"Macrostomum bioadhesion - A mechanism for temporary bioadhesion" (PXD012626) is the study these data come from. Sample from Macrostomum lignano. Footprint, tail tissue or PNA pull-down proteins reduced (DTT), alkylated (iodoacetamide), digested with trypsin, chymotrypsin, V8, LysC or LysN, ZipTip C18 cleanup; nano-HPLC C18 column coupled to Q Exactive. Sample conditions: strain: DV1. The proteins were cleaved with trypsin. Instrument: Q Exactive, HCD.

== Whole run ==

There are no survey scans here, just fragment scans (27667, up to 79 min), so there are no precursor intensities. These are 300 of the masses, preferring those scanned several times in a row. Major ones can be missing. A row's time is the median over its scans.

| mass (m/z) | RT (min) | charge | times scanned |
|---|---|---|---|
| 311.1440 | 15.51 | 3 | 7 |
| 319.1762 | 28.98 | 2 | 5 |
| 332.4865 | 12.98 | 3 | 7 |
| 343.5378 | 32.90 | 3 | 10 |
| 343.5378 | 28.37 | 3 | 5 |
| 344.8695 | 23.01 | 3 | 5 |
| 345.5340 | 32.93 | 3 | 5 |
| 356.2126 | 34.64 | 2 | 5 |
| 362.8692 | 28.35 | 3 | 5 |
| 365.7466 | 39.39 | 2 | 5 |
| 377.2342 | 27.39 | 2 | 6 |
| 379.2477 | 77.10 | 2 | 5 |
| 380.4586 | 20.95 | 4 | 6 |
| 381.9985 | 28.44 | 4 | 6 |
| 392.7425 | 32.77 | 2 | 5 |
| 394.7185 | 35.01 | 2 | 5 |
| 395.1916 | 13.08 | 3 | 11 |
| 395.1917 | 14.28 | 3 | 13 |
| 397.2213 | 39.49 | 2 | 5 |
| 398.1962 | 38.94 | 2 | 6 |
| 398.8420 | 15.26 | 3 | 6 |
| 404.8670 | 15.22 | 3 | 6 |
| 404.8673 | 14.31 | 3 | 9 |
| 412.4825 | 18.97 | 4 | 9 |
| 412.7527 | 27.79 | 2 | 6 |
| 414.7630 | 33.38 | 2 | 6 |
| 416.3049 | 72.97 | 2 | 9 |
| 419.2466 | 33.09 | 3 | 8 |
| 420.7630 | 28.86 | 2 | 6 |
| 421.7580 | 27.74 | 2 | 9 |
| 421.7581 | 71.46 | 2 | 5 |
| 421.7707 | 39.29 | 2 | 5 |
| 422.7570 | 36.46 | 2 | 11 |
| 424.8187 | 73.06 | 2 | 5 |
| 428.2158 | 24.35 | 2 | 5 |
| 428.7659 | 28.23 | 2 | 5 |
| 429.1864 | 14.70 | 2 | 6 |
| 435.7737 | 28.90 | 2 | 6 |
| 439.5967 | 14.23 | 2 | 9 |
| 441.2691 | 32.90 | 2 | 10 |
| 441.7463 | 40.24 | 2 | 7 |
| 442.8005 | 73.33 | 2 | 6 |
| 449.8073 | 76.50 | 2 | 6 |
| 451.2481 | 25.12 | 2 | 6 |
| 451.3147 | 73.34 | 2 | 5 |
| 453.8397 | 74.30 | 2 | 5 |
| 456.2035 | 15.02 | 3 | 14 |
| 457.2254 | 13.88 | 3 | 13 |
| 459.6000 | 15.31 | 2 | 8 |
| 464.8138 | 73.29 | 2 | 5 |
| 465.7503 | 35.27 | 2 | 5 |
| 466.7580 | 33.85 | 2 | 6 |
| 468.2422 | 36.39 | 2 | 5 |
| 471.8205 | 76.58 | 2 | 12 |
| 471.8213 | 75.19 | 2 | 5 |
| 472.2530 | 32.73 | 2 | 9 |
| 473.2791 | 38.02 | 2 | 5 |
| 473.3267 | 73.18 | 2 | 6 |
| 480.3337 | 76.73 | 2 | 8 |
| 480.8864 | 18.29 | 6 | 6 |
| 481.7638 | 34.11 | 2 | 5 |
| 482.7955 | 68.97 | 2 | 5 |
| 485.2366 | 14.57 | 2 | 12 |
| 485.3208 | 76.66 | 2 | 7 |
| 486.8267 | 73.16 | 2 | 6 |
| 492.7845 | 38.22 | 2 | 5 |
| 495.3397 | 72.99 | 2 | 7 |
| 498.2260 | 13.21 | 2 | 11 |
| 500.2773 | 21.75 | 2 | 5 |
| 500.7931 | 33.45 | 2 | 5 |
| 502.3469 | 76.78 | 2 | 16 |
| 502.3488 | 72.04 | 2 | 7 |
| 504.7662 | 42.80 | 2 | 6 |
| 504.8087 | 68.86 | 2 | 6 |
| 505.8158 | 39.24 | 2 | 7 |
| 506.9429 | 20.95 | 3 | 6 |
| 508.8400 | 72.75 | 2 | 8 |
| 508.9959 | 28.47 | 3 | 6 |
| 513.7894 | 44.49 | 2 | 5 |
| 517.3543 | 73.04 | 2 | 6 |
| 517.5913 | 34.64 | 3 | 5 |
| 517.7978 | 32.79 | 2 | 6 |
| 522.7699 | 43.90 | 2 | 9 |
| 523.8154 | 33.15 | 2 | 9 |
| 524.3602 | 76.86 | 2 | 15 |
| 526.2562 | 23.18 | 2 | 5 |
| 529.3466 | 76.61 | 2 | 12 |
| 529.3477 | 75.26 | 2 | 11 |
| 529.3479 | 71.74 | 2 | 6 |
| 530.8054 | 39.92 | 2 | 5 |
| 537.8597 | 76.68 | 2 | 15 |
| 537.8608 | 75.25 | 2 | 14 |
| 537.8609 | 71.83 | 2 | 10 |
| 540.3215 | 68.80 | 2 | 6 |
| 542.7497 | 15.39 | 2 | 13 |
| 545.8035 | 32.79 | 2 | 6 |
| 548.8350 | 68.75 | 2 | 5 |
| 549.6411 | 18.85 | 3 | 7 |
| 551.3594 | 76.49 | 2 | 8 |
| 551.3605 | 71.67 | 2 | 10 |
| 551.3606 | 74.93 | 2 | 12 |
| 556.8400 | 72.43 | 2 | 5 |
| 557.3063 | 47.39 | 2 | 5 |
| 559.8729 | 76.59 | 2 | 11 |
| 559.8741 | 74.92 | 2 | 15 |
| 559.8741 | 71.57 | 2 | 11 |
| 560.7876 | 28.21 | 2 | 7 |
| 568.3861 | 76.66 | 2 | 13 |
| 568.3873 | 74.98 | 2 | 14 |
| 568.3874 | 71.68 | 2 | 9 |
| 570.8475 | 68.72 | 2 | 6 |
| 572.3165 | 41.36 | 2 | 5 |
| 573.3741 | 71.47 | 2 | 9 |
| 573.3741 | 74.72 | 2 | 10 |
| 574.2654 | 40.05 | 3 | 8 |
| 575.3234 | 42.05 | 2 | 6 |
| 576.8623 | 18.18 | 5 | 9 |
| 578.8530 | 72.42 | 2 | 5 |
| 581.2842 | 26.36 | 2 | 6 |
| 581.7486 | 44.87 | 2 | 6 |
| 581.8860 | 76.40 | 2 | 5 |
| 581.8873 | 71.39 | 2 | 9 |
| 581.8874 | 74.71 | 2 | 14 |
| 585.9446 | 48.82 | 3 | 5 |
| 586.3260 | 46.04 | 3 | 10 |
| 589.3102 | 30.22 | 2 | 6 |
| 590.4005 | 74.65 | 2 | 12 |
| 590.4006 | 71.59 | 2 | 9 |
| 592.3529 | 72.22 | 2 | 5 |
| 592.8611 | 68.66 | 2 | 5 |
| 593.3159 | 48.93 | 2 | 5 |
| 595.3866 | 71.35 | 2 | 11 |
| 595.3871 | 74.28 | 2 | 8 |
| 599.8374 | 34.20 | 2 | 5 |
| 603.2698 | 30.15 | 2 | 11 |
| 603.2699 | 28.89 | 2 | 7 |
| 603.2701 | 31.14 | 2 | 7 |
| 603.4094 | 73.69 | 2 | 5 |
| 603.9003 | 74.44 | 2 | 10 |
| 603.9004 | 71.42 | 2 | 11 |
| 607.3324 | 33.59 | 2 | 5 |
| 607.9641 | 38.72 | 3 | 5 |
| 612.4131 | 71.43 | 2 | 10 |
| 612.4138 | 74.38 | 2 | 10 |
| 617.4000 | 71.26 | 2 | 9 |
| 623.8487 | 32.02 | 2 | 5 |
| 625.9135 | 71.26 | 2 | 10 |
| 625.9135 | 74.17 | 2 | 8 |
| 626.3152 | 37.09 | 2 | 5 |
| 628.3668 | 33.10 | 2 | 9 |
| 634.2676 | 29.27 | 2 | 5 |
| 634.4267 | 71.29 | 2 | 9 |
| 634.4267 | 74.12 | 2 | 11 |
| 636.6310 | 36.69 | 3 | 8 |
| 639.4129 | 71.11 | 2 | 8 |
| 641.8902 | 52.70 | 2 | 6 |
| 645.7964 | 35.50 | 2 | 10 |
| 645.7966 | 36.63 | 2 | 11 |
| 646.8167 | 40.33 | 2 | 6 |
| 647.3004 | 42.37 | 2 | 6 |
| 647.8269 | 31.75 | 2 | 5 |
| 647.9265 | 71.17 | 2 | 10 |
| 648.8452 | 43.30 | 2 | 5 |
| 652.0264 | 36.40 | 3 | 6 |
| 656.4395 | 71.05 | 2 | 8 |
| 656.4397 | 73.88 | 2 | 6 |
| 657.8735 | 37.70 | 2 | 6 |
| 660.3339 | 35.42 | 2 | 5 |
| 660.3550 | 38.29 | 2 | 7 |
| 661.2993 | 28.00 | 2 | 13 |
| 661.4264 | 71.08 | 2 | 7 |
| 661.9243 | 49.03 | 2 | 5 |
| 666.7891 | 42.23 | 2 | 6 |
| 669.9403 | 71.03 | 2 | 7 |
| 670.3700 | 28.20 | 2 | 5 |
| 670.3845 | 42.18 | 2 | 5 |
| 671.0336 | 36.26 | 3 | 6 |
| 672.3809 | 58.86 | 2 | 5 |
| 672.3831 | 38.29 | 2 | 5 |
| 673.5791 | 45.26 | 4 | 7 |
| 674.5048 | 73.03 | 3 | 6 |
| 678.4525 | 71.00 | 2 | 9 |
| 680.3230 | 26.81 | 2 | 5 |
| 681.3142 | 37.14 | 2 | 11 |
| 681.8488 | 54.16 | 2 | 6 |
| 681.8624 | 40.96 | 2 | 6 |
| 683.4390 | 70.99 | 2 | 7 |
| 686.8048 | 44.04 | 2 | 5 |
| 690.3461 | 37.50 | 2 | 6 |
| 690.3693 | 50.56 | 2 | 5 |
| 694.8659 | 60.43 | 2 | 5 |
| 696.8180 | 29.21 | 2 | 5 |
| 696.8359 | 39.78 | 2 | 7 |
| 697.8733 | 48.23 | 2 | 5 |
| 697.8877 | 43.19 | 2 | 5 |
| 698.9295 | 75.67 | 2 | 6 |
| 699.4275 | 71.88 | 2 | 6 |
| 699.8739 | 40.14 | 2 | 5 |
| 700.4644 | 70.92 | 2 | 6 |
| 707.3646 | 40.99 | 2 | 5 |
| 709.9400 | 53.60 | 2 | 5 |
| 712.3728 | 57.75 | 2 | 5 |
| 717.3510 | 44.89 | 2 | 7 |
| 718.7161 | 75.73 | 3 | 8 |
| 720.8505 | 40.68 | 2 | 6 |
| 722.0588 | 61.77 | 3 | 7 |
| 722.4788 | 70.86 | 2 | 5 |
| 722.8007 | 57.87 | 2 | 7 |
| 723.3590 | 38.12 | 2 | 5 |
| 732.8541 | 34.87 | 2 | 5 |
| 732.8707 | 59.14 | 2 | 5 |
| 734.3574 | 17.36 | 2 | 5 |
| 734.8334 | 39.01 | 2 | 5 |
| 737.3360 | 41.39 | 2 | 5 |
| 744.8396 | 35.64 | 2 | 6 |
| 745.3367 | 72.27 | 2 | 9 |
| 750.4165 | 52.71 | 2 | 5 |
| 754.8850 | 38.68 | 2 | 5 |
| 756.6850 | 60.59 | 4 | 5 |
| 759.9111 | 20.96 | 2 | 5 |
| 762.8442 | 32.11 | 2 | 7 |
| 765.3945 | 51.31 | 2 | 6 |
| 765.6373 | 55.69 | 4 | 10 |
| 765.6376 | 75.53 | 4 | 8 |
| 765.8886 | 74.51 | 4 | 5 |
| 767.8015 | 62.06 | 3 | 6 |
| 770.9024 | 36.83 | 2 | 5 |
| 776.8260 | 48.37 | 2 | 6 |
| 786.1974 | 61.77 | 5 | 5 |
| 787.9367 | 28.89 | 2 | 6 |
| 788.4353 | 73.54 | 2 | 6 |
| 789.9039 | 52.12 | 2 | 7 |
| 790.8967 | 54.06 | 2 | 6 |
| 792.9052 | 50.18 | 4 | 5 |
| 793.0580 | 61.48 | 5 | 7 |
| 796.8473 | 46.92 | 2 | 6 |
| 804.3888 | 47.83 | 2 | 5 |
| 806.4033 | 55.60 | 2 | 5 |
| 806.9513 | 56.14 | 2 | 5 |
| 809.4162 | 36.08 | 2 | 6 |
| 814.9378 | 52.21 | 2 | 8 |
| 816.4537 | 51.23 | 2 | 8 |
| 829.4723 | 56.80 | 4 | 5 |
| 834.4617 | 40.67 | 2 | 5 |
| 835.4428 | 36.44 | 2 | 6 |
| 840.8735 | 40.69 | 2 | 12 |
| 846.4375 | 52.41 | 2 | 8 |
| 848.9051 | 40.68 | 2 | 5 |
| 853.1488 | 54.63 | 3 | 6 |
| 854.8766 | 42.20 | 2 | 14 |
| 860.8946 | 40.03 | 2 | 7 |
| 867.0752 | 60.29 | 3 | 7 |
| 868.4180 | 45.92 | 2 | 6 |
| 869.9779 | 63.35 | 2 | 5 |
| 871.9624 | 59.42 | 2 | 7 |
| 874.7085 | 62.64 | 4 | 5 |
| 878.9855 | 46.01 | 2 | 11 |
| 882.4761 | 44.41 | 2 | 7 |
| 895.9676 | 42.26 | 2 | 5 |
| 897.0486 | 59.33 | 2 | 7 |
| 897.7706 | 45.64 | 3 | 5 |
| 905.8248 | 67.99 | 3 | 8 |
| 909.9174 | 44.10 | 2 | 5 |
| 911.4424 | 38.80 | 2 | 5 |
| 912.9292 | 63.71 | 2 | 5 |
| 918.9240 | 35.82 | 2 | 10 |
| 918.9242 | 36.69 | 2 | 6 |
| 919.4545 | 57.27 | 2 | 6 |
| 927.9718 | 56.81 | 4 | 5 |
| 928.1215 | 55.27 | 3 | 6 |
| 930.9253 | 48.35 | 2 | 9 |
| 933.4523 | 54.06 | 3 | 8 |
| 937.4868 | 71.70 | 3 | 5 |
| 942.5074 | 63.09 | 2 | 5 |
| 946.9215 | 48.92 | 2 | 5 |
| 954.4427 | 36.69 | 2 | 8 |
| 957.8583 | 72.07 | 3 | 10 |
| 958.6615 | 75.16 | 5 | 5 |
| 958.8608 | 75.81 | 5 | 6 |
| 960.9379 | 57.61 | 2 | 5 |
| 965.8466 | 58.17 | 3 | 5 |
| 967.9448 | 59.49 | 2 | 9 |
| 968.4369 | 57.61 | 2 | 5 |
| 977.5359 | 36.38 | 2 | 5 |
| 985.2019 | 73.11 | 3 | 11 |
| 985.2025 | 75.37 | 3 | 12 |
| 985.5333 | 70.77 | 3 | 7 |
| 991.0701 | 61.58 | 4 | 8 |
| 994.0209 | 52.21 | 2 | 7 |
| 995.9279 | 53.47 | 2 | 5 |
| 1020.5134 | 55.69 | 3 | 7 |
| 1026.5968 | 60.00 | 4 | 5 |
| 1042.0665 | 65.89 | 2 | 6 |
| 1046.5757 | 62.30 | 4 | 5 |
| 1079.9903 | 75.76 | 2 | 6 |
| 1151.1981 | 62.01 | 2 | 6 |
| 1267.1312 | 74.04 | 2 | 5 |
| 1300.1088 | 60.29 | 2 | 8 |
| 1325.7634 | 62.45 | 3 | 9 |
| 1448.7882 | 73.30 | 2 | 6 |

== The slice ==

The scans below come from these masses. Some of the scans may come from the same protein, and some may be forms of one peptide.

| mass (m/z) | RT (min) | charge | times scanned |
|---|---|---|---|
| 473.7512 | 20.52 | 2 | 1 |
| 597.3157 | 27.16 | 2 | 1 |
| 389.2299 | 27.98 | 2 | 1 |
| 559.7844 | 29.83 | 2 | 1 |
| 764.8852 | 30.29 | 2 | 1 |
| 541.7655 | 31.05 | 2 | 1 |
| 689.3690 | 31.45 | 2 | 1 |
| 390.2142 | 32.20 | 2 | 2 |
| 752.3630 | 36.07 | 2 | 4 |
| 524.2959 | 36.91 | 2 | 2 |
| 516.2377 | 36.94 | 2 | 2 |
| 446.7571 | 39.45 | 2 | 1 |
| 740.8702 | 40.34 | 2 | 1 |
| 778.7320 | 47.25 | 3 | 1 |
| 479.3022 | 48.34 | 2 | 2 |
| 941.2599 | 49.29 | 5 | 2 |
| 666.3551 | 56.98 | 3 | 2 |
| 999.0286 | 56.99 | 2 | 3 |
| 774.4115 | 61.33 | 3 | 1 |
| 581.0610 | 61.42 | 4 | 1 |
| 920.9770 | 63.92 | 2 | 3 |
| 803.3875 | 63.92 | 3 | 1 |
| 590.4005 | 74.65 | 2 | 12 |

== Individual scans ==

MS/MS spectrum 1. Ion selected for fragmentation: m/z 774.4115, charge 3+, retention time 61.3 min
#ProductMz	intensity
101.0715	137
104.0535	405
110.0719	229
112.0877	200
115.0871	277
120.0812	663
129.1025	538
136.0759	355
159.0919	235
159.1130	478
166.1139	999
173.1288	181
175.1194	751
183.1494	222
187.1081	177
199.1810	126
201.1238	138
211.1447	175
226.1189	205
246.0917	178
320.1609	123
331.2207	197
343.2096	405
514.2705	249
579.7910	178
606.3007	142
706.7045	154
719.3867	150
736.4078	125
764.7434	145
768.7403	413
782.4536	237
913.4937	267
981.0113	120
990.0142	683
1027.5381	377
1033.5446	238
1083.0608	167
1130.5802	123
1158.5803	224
Peptide call: SVRPQTLMNMISNLLYERR
P(correct): 99%
Other possibilities: none in contention
From: Proteasome subunit beta type-3 (A0A1I8JJQ9)
Explained peaks: 175.1194: y1 | 331.2207: y2 | 166.1139: y2(2+) | 736.4078: y5 | 990.0142: y16(2+) | 187.1081: b2 | 343.2096: b3 | 782.4536: b7 | 913.4937: b8 | 1027.5381: b9 | 514.2705: b9(2+) | 1158.5803: b10 | 579.7910: b10(2+) | 606.3007: y4-17 | 719.3867: y5-17 | 1033.5446: y8-17 | 981.0113: y16-18(2+) | 159.1130: a2 | 1130.5802: a10 | 768.7403: prec-17(3+) | 173.1288: int IS-28 | 201.1238: int IS | 226.1189: int PQ | 246.0917: int MN | 101.0715: Q immonium | 104.0535: M immonium | 112.0877: R-17 immonium | 136.0759: Y immonium

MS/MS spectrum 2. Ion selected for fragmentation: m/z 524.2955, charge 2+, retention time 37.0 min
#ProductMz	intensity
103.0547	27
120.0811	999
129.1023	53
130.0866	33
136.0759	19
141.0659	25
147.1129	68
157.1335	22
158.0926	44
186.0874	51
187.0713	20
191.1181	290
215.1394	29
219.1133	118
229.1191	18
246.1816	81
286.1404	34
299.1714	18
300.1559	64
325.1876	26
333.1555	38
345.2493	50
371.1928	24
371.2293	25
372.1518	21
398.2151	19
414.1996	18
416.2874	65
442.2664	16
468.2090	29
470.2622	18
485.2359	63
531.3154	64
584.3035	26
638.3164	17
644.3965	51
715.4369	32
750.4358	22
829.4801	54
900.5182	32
Peptide call: FANALDAVVK
P(correct): 99%
Other possibilities: none in contention
From: Uncharacterized protein (BOX15_Mlig007856g2, A0A267DYR8)
Explained peaks: 147.1129: y1 | 246.1816: y2 | 345.2493: y3 | 416.2874: y4 | 531.3154: y5 | 644.3965: y6 | 715.4369: y7 | 829.4801: y8 | 900.5182: y9 | 219.1133: b2 | 333.1555: b3 | 129.1023: y1-18 | 130.0866: y1-17 | 191.1181: a2 | 158.0926: int AN-28 | 186.0874: int AN | 187.0713: int DA | 229.1191: int LD | 286.1404: int DAV | 299.1714: int NAL | 300.1559: int ALD | 371.1928: int ALDA | 414.1996: int NALD | 120.0811: F immonium

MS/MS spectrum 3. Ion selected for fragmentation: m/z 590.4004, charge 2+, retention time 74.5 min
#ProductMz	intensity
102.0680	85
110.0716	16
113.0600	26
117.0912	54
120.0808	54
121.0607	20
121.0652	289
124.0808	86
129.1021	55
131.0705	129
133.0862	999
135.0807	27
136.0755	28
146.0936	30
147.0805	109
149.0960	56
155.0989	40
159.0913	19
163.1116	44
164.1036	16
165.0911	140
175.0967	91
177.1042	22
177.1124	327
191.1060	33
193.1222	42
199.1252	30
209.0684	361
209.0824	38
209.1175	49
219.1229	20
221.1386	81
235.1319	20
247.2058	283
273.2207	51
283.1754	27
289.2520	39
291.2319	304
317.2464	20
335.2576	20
Peptide call: not identified

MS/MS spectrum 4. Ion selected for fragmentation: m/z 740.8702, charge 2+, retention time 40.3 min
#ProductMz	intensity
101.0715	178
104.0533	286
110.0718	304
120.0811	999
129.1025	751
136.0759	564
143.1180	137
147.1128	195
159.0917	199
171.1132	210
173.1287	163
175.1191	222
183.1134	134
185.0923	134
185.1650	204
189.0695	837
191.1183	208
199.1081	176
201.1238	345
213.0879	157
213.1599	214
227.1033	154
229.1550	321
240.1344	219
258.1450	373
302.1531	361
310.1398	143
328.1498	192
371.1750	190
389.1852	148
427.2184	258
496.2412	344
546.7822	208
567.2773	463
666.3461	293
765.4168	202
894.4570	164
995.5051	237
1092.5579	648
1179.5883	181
Peptide call: MGLSPTEVVAGYEK
P(correct): 99%
Other possibilities: none in contention
From: a variant or close relative of Uncharacterized protein (BOX15_Mlig007856g2, A0A267DYR8)
Explained peaks: 147.1128: y1 | 496.2412: y4 | 567.2773: y5 | 666.3461: y6 | 765.4168: y7 | 894.4570: y8 | 995.5051: y9 | 1092.5579: y10 | 546.7822: y10(2+) | 1179.5883: y11 | 189.0695: b2 | 302.1531: b3 | 389.1852: b4 | 129.1025: y1-18 | 258.1450: y2-18 | 371.1750: b4-18 | 143.1180: int GL-28 | 171.1132: int GL | 173.1287: int LS-28 | 183.1134: int LS-18 | 185.0923: int SP | 199.1081: int PT | 201.1238: int LS | 310.1398: int PTE-18 | 328.1498: int PTE | 427.2184: int PTEV | 104.0533: M immonium | 136.0759: Y immonium

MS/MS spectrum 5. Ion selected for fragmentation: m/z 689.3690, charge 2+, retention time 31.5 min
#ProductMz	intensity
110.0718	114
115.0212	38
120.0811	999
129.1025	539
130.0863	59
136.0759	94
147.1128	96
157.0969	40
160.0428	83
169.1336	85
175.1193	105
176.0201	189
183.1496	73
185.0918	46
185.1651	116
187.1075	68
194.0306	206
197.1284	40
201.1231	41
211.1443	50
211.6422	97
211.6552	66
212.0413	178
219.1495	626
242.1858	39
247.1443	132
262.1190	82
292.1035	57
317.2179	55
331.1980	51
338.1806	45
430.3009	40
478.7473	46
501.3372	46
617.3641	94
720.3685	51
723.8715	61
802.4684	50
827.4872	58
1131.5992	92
Peptide call: FVSGGGATEAALAVK
P(correct): 90%
Other possibilities: none in contention
From: Uncharacterized protein (BOX15_Mlig007856g2, A0A267DYR8)
Explained peaks: 147.1128: y1 | 317.2179: y3 | 430.3009: y4 | 501.3372: y5 | 802.4684: y8 | 1131.5992: y13 | 247.1443: b2 | 129.1025: y1-18 | 130.0863: y1-17 | 219.1495: a2 | 187.1075: int VS | 120.0811: F immonium

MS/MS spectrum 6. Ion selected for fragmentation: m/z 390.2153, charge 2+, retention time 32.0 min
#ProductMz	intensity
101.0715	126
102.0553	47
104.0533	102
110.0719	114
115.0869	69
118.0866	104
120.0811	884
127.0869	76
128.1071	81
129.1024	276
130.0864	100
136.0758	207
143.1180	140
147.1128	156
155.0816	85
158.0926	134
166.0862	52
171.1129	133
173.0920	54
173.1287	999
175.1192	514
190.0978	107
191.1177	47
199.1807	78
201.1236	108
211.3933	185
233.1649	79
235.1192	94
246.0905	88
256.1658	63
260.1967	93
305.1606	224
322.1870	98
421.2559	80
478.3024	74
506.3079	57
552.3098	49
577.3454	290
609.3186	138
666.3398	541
Peptide call: IGGMVFR
P(correct): 95%
Other possibilities: none in contention
From: Uncharacterized protein (BOX15_Mlig007856g2, A0A267DYR8)
Explained peaks: 175.1192: y1 | 322.1870: y2 | 421.2559: y3 | 609.3186: y5 | 305.1606: y5(2+) | 666.3398: y6 | 171.1129: b2 | 158.0926: y1-17 | 143.1180: a2 | 246.0905: int GGM | 104.0533: M immonium | 120.0811: F immonium

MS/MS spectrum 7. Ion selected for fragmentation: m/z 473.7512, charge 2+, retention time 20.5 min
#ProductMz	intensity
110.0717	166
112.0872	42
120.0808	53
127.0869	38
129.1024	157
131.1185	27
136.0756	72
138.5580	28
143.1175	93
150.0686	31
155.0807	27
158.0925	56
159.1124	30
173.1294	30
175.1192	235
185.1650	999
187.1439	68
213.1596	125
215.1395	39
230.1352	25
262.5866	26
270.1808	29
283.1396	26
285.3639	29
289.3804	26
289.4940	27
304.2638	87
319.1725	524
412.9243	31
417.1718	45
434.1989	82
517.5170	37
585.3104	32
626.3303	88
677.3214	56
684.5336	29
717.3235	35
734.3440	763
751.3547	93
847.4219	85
Peptide call: VLGGSVDGSR
P(correct): 99%
Other possibilities: none in contention
From: Uncharacterized protein (BOX15_Mlig007856g2, A0A267DYR8)
Explained peaks: 175.1192: y1 | 319.1725: y3 | 434.1989: y4 | 677.3214: y7 | 734.3440: y8 | 847.4219: y9 | 213.1596: b2 | 270.1808: b3 | 158.0925: y1-17 | 417.1718: y4-17 | 185.1650: a2 | 112.0872: R-17 immonium

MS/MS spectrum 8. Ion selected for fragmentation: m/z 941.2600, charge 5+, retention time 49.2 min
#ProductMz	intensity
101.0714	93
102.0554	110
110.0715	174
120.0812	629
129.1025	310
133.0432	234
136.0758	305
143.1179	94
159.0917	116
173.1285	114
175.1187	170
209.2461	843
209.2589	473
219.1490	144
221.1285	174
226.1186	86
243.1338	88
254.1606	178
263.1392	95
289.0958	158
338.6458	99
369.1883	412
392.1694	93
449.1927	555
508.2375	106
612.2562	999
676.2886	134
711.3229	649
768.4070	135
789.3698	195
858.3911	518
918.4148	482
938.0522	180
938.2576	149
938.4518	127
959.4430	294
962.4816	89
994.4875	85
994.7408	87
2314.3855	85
Peptide call: no reliable match

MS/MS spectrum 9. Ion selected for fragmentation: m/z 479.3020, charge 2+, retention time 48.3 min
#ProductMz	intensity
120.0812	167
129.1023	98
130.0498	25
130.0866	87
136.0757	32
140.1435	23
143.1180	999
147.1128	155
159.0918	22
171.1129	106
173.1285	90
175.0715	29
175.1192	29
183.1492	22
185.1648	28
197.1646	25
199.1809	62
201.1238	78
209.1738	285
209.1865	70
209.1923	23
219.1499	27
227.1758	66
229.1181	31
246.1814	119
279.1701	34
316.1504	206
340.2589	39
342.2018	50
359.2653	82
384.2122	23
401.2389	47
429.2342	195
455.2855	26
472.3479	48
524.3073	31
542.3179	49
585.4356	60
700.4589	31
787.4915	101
Peptide call: GLSDLLLVK
P(correct): 99%
Other possibilities: none in contention
From: Uncharacterized protein (BOX15_Mlig007856g2, A0A267DYR8)
Explained peaks: 147.1128: y1 | 246.1814: y2 | 359.2653: y3 | 472.3479: y4 | 585.4356: y5 | 700.4589: y6 | 787.4915: y7 | 171.1129: b2 | 129.1023: y1-18 | 130.0866: y1-17 | 143.1180: a2 | 173.1285: int LS-28 | 199.1809: int LL-28 | 201.1238: int LS | 227.1758: int LL | 229.1181: int DL | 316.1504: int LSD | 340.2589: int LLL | 342.2018: int DLL | 429.2342: int LSDL | 455.2855: int DLLL

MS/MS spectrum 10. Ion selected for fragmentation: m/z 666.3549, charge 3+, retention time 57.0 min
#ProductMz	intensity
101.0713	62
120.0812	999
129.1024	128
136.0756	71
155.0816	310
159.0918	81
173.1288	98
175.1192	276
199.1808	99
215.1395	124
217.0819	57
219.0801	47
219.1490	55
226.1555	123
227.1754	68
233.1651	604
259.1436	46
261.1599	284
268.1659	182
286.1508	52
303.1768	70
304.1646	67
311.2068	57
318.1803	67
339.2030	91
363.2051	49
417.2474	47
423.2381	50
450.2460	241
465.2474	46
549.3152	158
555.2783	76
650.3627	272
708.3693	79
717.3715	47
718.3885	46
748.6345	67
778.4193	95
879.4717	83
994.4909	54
Peptide call: LFVGFPGLATDTQTVFQR
P(correct): 99%
Other possibilities: none in contention
From: Proteasome subunit beta type-3 (A0A1I8JJQ9)
Explained peaks: 175.1192: y1 | 303.1768: y2 | 450.2460: y3 | 549.3152: y4 | 650.3627: y5 | 778.4193: y6 | 879.4717: y7 | 994.4909: y8 | 717.3715: y13(2+) | 261.1599: b2 | 417.2474: b4 | 718.3885: b7 | 286.1508: y2-17 | 708.3693: y13-18(2+) | 233.1651: a2 | 155.0816: int PG | 217.0819: int TD | 268.1659: int PGL | 304.1646: int FVG | 339.2030: int PGLA | 555.2783: int PGLATD | 101.0713: Q immonium | 120.0812: F immonium

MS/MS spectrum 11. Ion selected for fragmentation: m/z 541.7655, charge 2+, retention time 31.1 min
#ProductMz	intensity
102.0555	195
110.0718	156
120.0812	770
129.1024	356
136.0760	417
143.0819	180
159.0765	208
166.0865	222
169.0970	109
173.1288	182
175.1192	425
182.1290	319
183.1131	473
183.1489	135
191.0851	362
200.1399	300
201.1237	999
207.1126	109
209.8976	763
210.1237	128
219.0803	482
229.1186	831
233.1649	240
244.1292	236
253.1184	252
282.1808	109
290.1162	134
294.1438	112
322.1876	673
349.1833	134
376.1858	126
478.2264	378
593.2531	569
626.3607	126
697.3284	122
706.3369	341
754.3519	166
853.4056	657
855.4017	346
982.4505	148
Peptide call: QVTGPYDFR
P(correct): 95%
Other possibilities: none in contention
From: Uncharacterized protein (BOX15_Mlig027495g1, A0A267FUZ5)
Explained peaks: 175.1192: y1 | 322.1876: y2 | 697.3284: y5 | 754.3519: y6 | 855.4017: y7 | 210.1237: b2-18 | 200.1399: a2 | 120.0812: F immonium | 136.0760: Y immonium
Another precursor seems to contribute: VEFLDESSR (2+), giving 229.1186: b2 | 349.1833: y3 | 376.1858: b3 | 478.2264: y4 | 593.2531: y5 | 706.3369: y6 | 853.4056: y7 | 982.4505: y8

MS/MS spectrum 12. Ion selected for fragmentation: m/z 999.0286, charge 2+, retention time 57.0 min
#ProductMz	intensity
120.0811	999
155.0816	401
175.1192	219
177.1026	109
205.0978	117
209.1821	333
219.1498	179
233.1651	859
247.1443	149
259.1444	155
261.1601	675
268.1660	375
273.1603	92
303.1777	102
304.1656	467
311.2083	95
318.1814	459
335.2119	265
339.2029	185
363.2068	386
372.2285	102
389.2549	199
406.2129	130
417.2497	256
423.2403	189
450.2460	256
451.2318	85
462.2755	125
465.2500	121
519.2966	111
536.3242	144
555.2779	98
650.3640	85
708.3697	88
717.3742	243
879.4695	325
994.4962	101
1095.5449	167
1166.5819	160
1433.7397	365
The same neutral mass as scan 10, in a different charge state and at about the same time. The peaks in common include that scan's b4, y1, y2, y3, y5, y7, y8 and y13(2+).
Peptide call: LFVGFPGLATDTQTVFQR
P(correct): 98%
Other possibilities: none in contention
From: Proteasome subunit beta type-3 (A0A1I8JJQ9)
Explained peaks: 175.1192: y1 | 303.1777: y2 | 450.2460: y3 | 650.3640: y5 | 879.4695: y7 | 994.4962: y8 | 1095.5449: y9 | 1166.5819: y10 | 1433.7397: y13 | 717.3742: y13(2+) | 261.1601: b2 | 417.2497: b4 | 708.3697: y13-18(2+) | 233.1651: a2 | 389.2549: a4 | 155.0816: int PG | 177.1026: int GF-28 | 205.0978: int GF | 219.1498: int FV-28 | 247.1443: int FV | 268.1660: int PGL | 304.1656: int FVG | 339.2029: int PGLA | 451.2318: int FVGF | 555.2779: int PGLATD | 120.0811: F immonium

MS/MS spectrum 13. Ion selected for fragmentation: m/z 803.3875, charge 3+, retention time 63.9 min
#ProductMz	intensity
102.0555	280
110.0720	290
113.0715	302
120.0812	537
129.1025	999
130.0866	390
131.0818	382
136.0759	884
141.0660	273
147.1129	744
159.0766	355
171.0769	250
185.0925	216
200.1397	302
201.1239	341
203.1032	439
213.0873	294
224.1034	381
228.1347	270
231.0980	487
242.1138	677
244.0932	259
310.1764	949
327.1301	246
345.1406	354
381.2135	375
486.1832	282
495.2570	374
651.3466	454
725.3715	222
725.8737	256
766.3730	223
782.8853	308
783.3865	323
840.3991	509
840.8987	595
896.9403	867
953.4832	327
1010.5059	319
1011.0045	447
Peptide call: ASTENLLDDLERAVDDGVNAYK
P(correct): 99%
Other possibilities: none in contention
From: Uncharacterized protein (BOX15_Mlig007856g2, A0A267DYR8)
Explained peaks: 147.1129: y1 | 310.1764: y2 | 381.2135: y3 | 495.2570: y4 | 651.3466: y6 | 766.3730: y7 | 725.3715: y13(2+) | 782.8853: y14(2+) | 840.3991: y15(2+) | 896.9403: y16(2+) | 953.4832: y17(2+) | 1010.5059: y18(2+) | 159.0766: b2 | 129.1025: y1-18 | 130.0866: y1-17 | 141.0660: b2-18 | 242.1138: b3-18 | 486.1832: b5-17 | 131.0818: a2 | 200.1397: int NL-28 | 203.1032: int TE-28 | 213.0873: int TE-18 | 228.1347: int NL | 231.0980: int TE | 244.0932: int EN | 327.1301: int TEN-18 | 345.1406: int TEN | 102.0555: E immonium | 136.0759: Y immonium | 725.8737: y13(2+) M+1 | 783.3865: y14(2+) M+1 | 840.8987: y15(2+) M+1 | 1011.0045: y18(2+) M+1

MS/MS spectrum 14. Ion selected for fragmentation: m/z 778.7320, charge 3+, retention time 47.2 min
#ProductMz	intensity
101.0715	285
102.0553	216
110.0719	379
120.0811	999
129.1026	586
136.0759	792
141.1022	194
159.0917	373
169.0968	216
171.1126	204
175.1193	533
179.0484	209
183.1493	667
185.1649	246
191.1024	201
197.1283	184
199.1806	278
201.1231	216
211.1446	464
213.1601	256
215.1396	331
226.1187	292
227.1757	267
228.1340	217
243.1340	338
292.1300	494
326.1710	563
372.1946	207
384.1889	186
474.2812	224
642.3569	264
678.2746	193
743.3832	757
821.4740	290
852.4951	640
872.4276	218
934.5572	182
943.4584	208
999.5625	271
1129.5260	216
Peptide call: LLAPQSAPSEPIDAAEPGDLWR with an M+1 precursor
P(correct): 90%
Other possibilities: none in contention
From: DNA-directed RNA polymerases I, II, and III subunit RPABC1 (A0A1I8HSE4)
Explained peaks: 175.1193: y1 | 474.2812: y3 | 743.3832: y6 | 372.1946: y6(2+) | 872.4276: y7 | 943.4584: y8 | 1129.5260: y10 | 227.1757: b2 | 199.1806: a2 | 326.1710: int PID | 384.1889: int APQS | 101.0715: Q immonium | 102.0553: E immonium | 159.0917: W immonium

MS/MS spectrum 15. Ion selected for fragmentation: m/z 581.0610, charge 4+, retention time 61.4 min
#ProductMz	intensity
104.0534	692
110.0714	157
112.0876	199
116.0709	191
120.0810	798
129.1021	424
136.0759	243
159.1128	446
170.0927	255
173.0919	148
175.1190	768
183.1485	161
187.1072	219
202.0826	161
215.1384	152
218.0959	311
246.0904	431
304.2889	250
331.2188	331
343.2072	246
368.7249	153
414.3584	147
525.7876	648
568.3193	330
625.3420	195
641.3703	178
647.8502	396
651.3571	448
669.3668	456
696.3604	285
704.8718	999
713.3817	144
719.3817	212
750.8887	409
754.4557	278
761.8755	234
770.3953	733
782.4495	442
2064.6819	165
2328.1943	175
The same neutral mass as scan 1, at another charge and at about the same time. The peaks in common include scan 1's b2, b3, b7, y1 and y2.
Peptide call: SVRPQTLMNMISNLLYERR
P(correct): 99%
Other possibilities: none in contention
From: Proteasome subunit beta type-3 (A0A1I8JJQ9)
Explained peaks: 175.1190: y1 | 331.2188: y2 | 525.7876: y8(2+) | 647.8502: y10(2+) | 704.8718: y11(2+) | 770.3953: y12(2+) | 187.1072: b2 | 343.2072: b3 | 568.3193: b5 | 669.3668: b6 | 782.4495: b7 | 719.3817: y5-17 | 696.3604: y11-17(2+) | 761.8755: y12-17(2+) | 651.3571: b6-18 | 159.1128: a2 | 641.3703: a6 | 754.4557: a7 | 202.0826: int SN | 215.1384: int TL | 218.0959: int MN-28 | 246.0904: int MN | 104.0534: M immonium | 112.0876: R-17 immonium | 136.0759: Y immonium

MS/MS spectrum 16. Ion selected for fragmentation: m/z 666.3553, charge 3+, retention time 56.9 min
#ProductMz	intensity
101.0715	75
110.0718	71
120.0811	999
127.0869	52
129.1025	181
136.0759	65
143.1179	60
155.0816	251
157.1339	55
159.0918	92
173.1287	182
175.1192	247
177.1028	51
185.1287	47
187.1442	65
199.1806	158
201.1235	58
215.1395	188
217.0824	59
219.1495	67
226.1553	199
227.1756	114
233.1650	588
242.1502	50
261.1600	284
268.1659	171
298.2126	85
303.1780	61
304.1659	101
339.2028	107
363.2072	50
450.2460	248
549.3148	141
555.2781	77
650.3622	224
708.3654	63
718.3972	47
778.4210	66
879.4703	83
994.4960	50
The same precursor as scan 10 and at about the same time. Recurring here: scan 10's y1, y2, y3, y4, y5, y6, y7 and y8.
Peptide call: LFVGFPGLATDTQTVFQR
P(correct): 99%
Other possibilities: none in contention
From: Proteasome subunit beta type-3 (A0A1I8JJQ9)
Explained peaks: 175.1192: y1 | 303.1780: y2 | 450.2460: y3 | 549.3148: y4 | 650.3622: y5 | 778.4210: y6 | 879.4703: y7 | 994.4960: y8 | 261.1600: b2 | 718.3972: b7 | 708.3654: y13-18(2+) | 233.1650: a2 | 127.0869: int PG-28 | 155.0816: int PG | 157.1339: int LA-28 | 173.1287: int TV-28 | 185.1287: int LA | 201.1235: int TV | 217.0824: int TD | 242.1502: int GLA | 268.1659: int PGL | 304.1659: int FVG | 339.2028: int PGLA | 555.2781: int PGLATD | 101.0715: Q immonium | 120.0811: F immonium

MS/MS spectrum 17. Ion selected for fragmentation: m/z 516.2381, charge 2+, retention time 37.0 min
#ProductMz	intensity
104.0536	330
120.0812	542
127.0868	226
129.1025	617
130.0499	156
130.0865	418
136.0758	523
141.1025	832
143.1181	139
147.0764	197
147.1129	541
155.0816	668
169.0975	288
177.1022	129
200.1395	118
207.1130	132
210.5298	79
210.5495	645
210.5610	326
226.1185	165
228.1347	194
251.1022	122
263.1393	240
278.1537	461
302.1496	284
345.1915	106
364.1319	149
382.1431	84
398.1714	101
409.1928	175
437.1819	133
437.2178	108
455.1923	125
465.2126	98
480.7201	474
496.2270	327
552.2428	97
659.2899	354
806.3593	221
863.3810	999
Peptide call: APGFYSMMK
P(correct): 99%
Other possibilities: none in contention
From: Uncharacterized protein (BOX15_Mlig007856g2, A0A267DYR8)
Explained peaks: 147.1129: y1 | 278.1537: y2 | 409.1928: y3 | 496.2270: y4 | 659.2899: y5 | 806.3593: y6 | 863.3810: y7 | 480.7201: y8(2+) | 169.0975: b2 | 226.1185: b3 | 129.1025: y1-18 | 130.0865: y1-17 | 141.1025: a2 | 127.0868: int PG-28 | 155.0816: int PG | 251.1022: int YS | 302.1496: int PGF | 364.1319: int YSM-18 | 382.1431: int YSM | 398.1714: int FYS | 455.1923: int GFYS | 465.2126: int PGFY | 552.2428: int PGFYS | 104.0536: M immonium | 120.0812: F immonium | 136.0758: Y immonium

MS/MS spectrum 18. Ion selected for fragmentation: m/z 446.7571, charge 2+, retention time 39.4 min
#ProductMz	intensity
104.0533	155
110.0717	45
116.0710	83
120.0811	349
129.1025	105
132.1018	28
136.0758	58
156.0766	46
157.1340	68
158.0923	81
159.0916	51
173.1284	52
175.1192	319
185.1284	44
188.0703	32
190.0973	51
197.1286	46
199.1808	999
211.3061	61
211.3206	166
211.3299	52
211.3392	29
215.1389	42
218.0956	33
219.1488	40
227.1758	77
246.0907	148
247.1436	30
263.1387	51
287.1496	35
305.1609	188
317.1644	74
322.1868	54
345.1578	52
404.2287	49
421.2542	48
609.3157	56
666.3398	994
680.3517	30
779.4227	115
Against scan 6, this peptide measures about 113.08 Da heavier. Recurring here: that scan's y1, y2, y3, y5, y5(2+) and y6.
Peptide call: LIGGMVFR
P(correct): 99%
Other possibilities: none in contention
From: Uncharacterized protein (BOX15_Mlig007856g2, A0A267DYR8)
Explained peaks: 175.1192: y1 | 322.1868: y2 | 421.2542: y3 | 609.3157: y5 | 305.1609: y5(2+) | 666.3398: y6 | 779.4227: y7 | 227.1758: b2 | 158.0923: y1-17 | 404.2287: y3-17 | 199.1808: a2 | 219.1488: int VF-28 | 246.0907: int GGM | 247.1436: int VF | 345.1578: int GGMV | 104.0533: M immonium | 120.0811: F immonium

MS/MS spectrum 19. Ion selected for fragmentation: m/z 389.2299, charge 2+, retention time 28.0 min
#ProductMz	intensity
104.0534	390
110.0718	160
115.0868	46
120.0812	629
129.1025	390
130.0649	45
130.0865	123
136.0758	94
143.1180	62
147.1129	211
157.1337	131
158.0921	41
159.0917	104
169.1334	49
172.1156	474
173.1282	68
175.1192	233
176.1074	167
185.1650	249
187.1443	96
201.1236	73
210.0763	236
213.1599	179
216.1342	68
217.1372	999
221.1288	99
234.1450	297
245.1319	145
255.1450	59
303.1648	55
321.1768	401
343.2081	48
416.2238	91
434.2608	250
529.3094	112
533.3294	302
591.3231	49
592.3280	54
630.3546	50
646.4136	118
Peptide call: MLVLSSK
P(correct): 99%
Other possibilities: none in contention
From: Uncharacterized protein (BOX15_Mlig007856g2, A0A267DYR8)
Explained peaks: 147.1129: y1 | 234.1450: y2 | 321.1768: y3 | 434.2608: y4 | 533.3294: y5 | 646.4136: y6 | 245.1319: b2 | 129.1025: y1-18 | 130.0865: y1-17 | 216.1342: y2-18 | 303.1648: y3-18 | 217.1372: a2 | 173.1282: int LS-28 | 185.1650: int LV-28 | 201.1236: int LS | 213.1599: int LV | 104.0534: M immonium

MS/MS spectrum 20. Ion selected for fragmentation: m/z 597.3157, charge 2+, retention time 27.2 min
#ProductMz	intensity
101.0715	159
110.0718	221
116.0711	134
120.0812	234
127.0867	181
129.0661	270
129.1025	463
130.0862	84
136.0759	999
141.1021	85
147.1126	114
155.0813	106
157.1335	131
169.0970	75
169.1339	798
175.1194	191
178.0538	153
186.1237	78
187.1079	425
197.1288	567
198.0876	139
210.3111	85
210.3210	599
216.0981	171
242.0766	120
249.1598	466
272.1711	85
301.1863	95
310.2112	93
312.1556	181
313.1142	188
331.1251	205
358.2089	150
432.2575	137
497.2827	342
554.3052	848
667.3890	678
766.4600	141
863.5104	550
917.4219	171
Peptide call: AGSDPVLGPGARP
P(correct): 99%
Other possibilities: none in contention
From: DNA-directed RNA polymerases I, II, and III subunit RPABC1 (A0A1I8HSE4)
Explained peaks: 116.0711: y1 | 272.1711: y2 | 497.2827: y5 | 554.3052: y6 | 667.3890: y7 | 766.4600: y8 | 863.5104: y9 | 432.2575: y9(2+) | 129.0661: b2 | 216.0981: b3 | 331.1251: b4 | 198.0876: b3-18 | 313.1142: b4-18 | 101.0715: a2 | 310.2112: int PVL | 312.1556: int DPV

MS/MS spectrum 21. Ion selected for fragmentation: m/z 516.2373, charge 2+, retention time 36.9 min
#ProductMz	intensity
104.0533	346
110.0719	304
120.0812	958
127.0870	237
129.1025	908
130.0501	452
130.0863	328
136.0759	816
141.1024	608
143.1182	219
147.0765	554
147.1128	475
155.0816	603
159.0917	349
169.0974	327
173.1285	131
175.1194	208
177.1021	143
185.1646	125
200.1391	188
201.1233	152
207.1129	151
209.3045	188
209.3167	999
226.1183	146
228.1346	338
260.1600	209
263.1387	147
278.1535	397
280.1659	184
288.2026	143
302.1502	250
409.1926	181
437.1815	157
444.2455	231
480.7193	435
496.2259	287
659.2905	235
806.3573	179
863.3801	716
Same precursor as scan 17 and at about the same time. The peaks in common include scan 17's y1, y2, y3, y4, y5, y6, y7 and y8(2+).
Peptide call: APGFYSMMK
P(correct): 99%
Other possibilities: none in contention
From: Uncharacterized protein (BOX15_Mlig007856g2, A0A267DYR8)
Explained peaks: 147.1128: y1 | 278.1535: y2 | 409.1926: y3 | 496.2259: y4 | 659.2905: y5 | 806.3573: y6 | 863.3801: y7 | 480.7193: y8(2+) | 169.0974: b2 | 226.1183: b3 | 129.1025: y1-18 | 130.0863: y1-17 | 141.1024: a2 | 127.0870: int PG-28 | 155.0816: int PG | 302.1502: int PGF | 104.0533: M immonium | 120.0812: F immonium | 136.0759: Y immonium

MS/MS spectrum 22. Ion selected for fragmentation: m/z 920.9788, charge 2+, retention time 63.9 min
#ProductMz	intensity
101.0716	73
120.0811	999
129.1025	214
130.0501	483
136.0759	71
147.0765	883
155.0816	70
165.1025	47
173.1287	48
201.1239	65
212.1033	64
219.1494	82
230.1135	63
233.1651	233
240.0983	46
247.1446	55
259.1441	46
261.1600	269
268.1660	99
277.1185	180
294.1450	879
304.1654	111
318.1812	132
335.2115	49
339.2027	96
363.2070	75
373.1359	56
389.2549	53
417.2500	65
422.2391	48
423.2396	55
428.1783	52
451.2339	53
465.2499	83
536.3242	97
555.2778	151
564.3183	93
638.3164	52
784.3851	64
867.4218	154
Compared with scan 12, the neutral mass is about 156.10 Da lighter. The peaks in common include that scan's b2 and b4. Shifted by that mass: that scan's y2 to 147.0765 (y1 here), y3 to 294.1450 (y2 here).
Peptide call: LFVGFPGLATDTQTVFQ
P(correct): 85%
Other possibilities: none in contention
From: Proteasome subunit beta type-3 (A0A1I8JJQ9)
Explained peaks: 147.0765: y1 | 294.1450: y2 | 261.1600: b2 | 417.2500: b4 | 564.3183: b5 | 130.0501: y1-17 | 277.1185: y2-17 | 233.1651: a2 | 389.2549: a4 | 536.3242: a5 | 155.0816: int PG | 173.1287: int TV-28 | 201.1239: int TV | 212.1033: int TQ-18 | 219.1494: int FV-28 | 230.1135: int TQ | 247.1446: int FV | 268.1660: int PGL | 304.1654: int FVG | 339.2027: int PGLA | 451.2339: int FVGF | 555.2778: int PGLATD | 101.0716: Q immonium | 120.0811: F immonium

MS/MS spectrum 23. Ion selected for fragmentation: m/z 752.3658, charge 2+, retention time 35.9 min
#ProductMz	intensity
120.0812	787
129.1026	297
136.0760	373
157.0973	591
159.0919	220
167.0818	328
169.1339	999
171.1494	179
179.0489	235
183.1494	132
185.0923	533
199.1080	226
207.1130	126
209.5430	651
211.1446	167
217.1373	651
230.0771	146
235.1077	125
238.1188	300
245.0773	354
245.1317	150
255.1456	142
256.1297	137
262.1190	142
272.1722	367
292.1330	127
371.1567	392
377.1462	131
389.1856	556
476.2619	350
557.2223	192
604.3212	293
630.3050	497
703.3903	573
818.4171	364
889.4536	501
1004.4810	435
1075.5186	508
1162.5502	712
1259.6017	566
Peptide call: LMPSADADVQGFPR
P(correct): 99%
Other possibilities: none in contention
From: DNA-directed RNA polymerases I, II, and III subunit RPABC1 (A0A1I8HSE4)
Explained peaks: 272.1722: y2 | 476.2619: y4 | 604.3212: y5 | 703.3903: y6 | 818.4171: y7 | 889.4536: y8 | 1004.4810: y9 | 1075.5186: y10 | 1162.5502: y11 | 1259.6017: y12 | 630.3050: y12(2+) | 245.1317: b2 | 255.1456: y2-17 | 217.1373: a2 | 157.0973: int PS-28 | 167.0818: int PS-18 | 185.0923: int PS | 238.1188: int PSA-18 | 256.1297: int PSA | 371.1567: int PSAD | 557.2223: int PSADAD | 120.0812: F immonium

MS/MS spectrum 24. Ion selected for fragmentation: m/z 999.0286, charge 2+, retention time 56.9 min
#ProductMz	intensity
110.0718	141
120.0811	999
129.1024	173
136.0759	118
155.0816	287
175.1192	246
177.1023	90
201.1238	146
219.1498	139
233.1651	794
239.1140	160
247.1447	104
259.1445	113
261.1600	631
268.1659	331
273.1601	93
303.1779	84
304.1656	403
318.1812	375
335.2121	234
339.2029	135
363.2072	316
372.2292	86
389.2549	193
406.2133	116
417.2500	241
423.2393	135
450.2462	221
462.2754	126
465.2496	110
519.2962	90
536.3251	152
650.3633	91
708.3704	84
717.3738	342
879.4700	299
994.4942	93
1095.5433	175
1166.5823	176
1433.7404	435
The same precursor as scan 12 and at about the same time. Shared peaks include scan 12's y3, y5, y7, y8, y9, y10, y13 and y13(2+).
Peptide call: LFVGFPGLATDTQTVFQR
P(correct): 98%
Other possibilities: none in contention
From: Proteasome subunit beta type-3 (A0A1I8JJQ9)
Explained peaks: 175.1192: y1 | 303.1779: y2 | 450.2462: y3 | 650.3633: y5 | 879.4700: y7 | 994.4942: y8 | 1095.5433: y9 | 1166.5823: y10 | 1433.7404: y13 | 717.3738: y13(2+) | 261.1600: b2 | 417.2500: b4 | 708.3704: y13-18(2+) | 233.1651: a2 | 389.2549: a4 | 155.0816: int PG | 201.1238: int TV | 219.1498: int FV-28 | 247.1447: int FV | 268.1659: int PGL | 304.1656: int FVG | 339.2029: int PGLA | 120.0811: F immonium

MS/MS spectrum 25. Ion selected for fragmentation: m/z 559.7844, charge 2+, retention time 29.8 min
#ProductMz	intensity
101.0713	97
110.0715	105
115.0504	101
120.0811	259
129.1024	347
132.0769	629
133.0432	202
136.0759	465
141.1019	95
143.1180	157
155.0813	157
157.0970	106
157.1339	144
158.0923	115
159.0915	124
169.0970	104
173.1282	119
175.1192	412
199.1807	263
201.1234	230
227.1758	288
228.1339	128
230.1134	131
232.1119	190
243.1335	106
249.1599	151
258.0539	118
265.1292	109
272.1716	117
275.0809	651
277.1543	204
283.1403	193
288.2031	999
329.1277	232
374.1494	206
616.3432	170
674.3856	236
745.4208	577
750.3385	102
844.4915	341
Peptide call: NC(+57.02)VAIASDLR
P(correct): 99%
Other possibilities: none in contention
From: Proteasome subunit beta type-3 (A0A1I8JJQ9)
Explained peaks: 175.1192: y1 | 288.2031: y2 | 674.3856: y6 | 745.4208: y7 | 844.4915: y8 | 275.0809: b2 | 374.1494: b3 | 158.0923: y1-17 | 258.0539: b2-17 | 133.0432: C(cam) immonium

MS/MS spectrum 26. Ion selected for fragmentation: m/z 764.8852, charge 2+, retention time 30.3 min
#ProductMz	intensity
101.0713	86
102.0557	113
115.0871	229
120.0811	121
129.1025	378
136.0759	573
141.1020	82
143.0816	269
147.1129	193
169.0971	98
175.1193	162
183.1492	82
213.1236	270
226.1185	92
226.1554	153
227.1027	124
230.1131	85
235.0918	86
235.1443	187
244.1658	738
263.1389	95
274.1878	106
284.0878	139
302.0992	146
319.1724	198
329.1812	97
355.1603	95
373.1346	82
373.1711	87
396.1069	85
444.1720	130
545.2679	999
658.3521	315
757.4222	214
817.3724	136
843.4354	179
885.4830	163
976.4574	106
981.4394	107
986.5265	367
Peptide call: AAEGDVTQVIPESGR
P(correct): 99%
Other possibilities: none in contention
From: Uncharacterized protein (BOX15_Mlig007856g2, A0A267DYR8)
Explained peaks: 175.1193: y1 | 319.1724: y3 | 545.2679: y5 | 658.3521: y6 | 757.4222: y7 | 885.4830: y8 | 986.5265: y9 | 143.0816: b2 | 444.1720: b5 | 115.0871: a2 | 284.0878: int EGD-18 | 302.0992: int EGD | 329.1812: int VTQ | 373.1346: int AEGD | 373.1711: int GDVT | 101.0713: Q immonium | 102.0557: E immonium

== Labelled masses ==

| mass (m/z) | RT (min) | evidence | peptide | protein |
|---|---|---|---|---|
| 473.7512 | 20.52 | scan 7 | VLGGSVDGSR | Uncharacterized protein (A0A267DYR8) |
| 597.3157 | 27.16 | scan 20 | AGSDPVLGPGARP | DNA-directed RNA polymerases I, II, and III subunit RPABC1 (A0A1I8HSE4) |
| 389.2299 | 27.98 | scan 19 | MLVLSSK | Uncharacterized protein (A0A267DYR8) |
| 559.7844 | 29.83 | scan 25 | NC(+57.02)VAIASDLR | Proteasome subunit beta type-3 (A0A1I8JJQ9) |
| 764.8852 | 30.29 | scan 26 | AAEGDVTQVIPESGR | Uncharacterized protein (A0A267DYR8) |
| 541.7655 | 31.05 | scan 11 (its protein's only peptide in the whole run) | QVTGPYDFR | Uncharacterized protein (A0A267FUZ5) (rests on one peptide) |
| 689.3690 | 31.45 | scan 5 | FVSGGGATEAALAVK | Uncharacterized protein (A0A267DYR8) |
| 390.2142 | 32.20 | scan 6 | IGGMVFR | Uncharacterized protein (A0A267DYR8) |
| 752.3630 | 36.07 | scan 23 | LMPSADADVQGFPR | DNA-directed RNA polymerases I, II, and III subunit RPABC1 (A0A1I8HSE4) |
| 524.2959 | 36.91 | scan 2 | FANALDAVVK | Uncharacterized protein (A0A267DYR8) |
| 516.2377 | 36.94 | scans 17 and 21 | APGFYSMMK | Uncharacterized protein (A0A267DYR8) |
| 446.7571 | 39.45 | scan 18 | LIGGMVFR | Uncharacterized protein (A0A267DYR8) |
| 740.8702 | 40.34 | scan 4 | MGLSPTEVVAGYEK | a variant or close relative of Uncharacterized protein (A0A267DYR8) |
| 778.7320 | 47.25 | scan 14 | LLAPQSAPSEPIDAAEPGDLWR with an M+1 precursor | DNA-directed RNA polymerases I, II, and III subunit RPABC1 (A0A1I8HSE4) |
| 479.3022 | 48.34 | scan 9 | GLSDLLLVK | Uncharacterized protein (A0A267DYR8) |
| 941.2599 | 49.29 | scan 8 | unknown | - |
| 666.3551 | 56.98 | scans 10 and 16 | LFVGFPGLATDTQTVFQR | Proteasome subunit beta type-3 (A0A1I8JJQ9) |
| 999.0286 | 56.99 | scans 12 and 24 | LFVGFPGLATDTQTVFQR | Proteasome subunit beta type-3 (A0A1I8JJQ9) |
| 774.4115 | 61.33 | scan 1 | SVRPQTLMNMISNLLYERR | Proteasome subunit beta type-3 (A0A1I8JJQ9) |
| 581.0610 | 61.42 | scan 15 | SVRPQTLMNMISNLLYERR | Proteasome subunit beta type-3 (A0A1I8JJQ9) |
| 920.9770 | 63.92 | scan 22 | LFVGFPGLATDTQTVFQ | Proteasome subunit beta type-3 (A0A1I8JJQ9) |
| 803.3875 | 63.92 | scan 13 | ASTENLLDDLERAVDDGVNAYK | Uncharacterized protein (A0A267DYR8) |
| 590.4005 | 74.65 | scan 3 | likely a PEG-type polymer or detergent, in a series 44.026 Da apart in neutral mass | - |

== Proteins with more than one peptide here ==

- Scans 1, 10, 12, 15, 16, 22, 24 and 25: 4 peptides of Proteasome subunit beta type-3 (A0A1I8JJQ9). These scans cover residues 196-205, 227-244 and 259-277 of its 1030 residues.
- Scans 2, 4, 5, 6, 7, 9, 13, 17, 18, 19, 21 and 26: 11 peptides of Uncharacterized protein (BOX15_Mlig007856g2, A0A267DYR8) or of its close relatives.
- Scans 14, 20 and 23: 3 peptides of DNA-directed RNA polymerases I, II, and III subunit RPABC1 (A0A1I8HSE4). These scans cover residues 308-321, 439-460 and 495-507 of its 664 residues.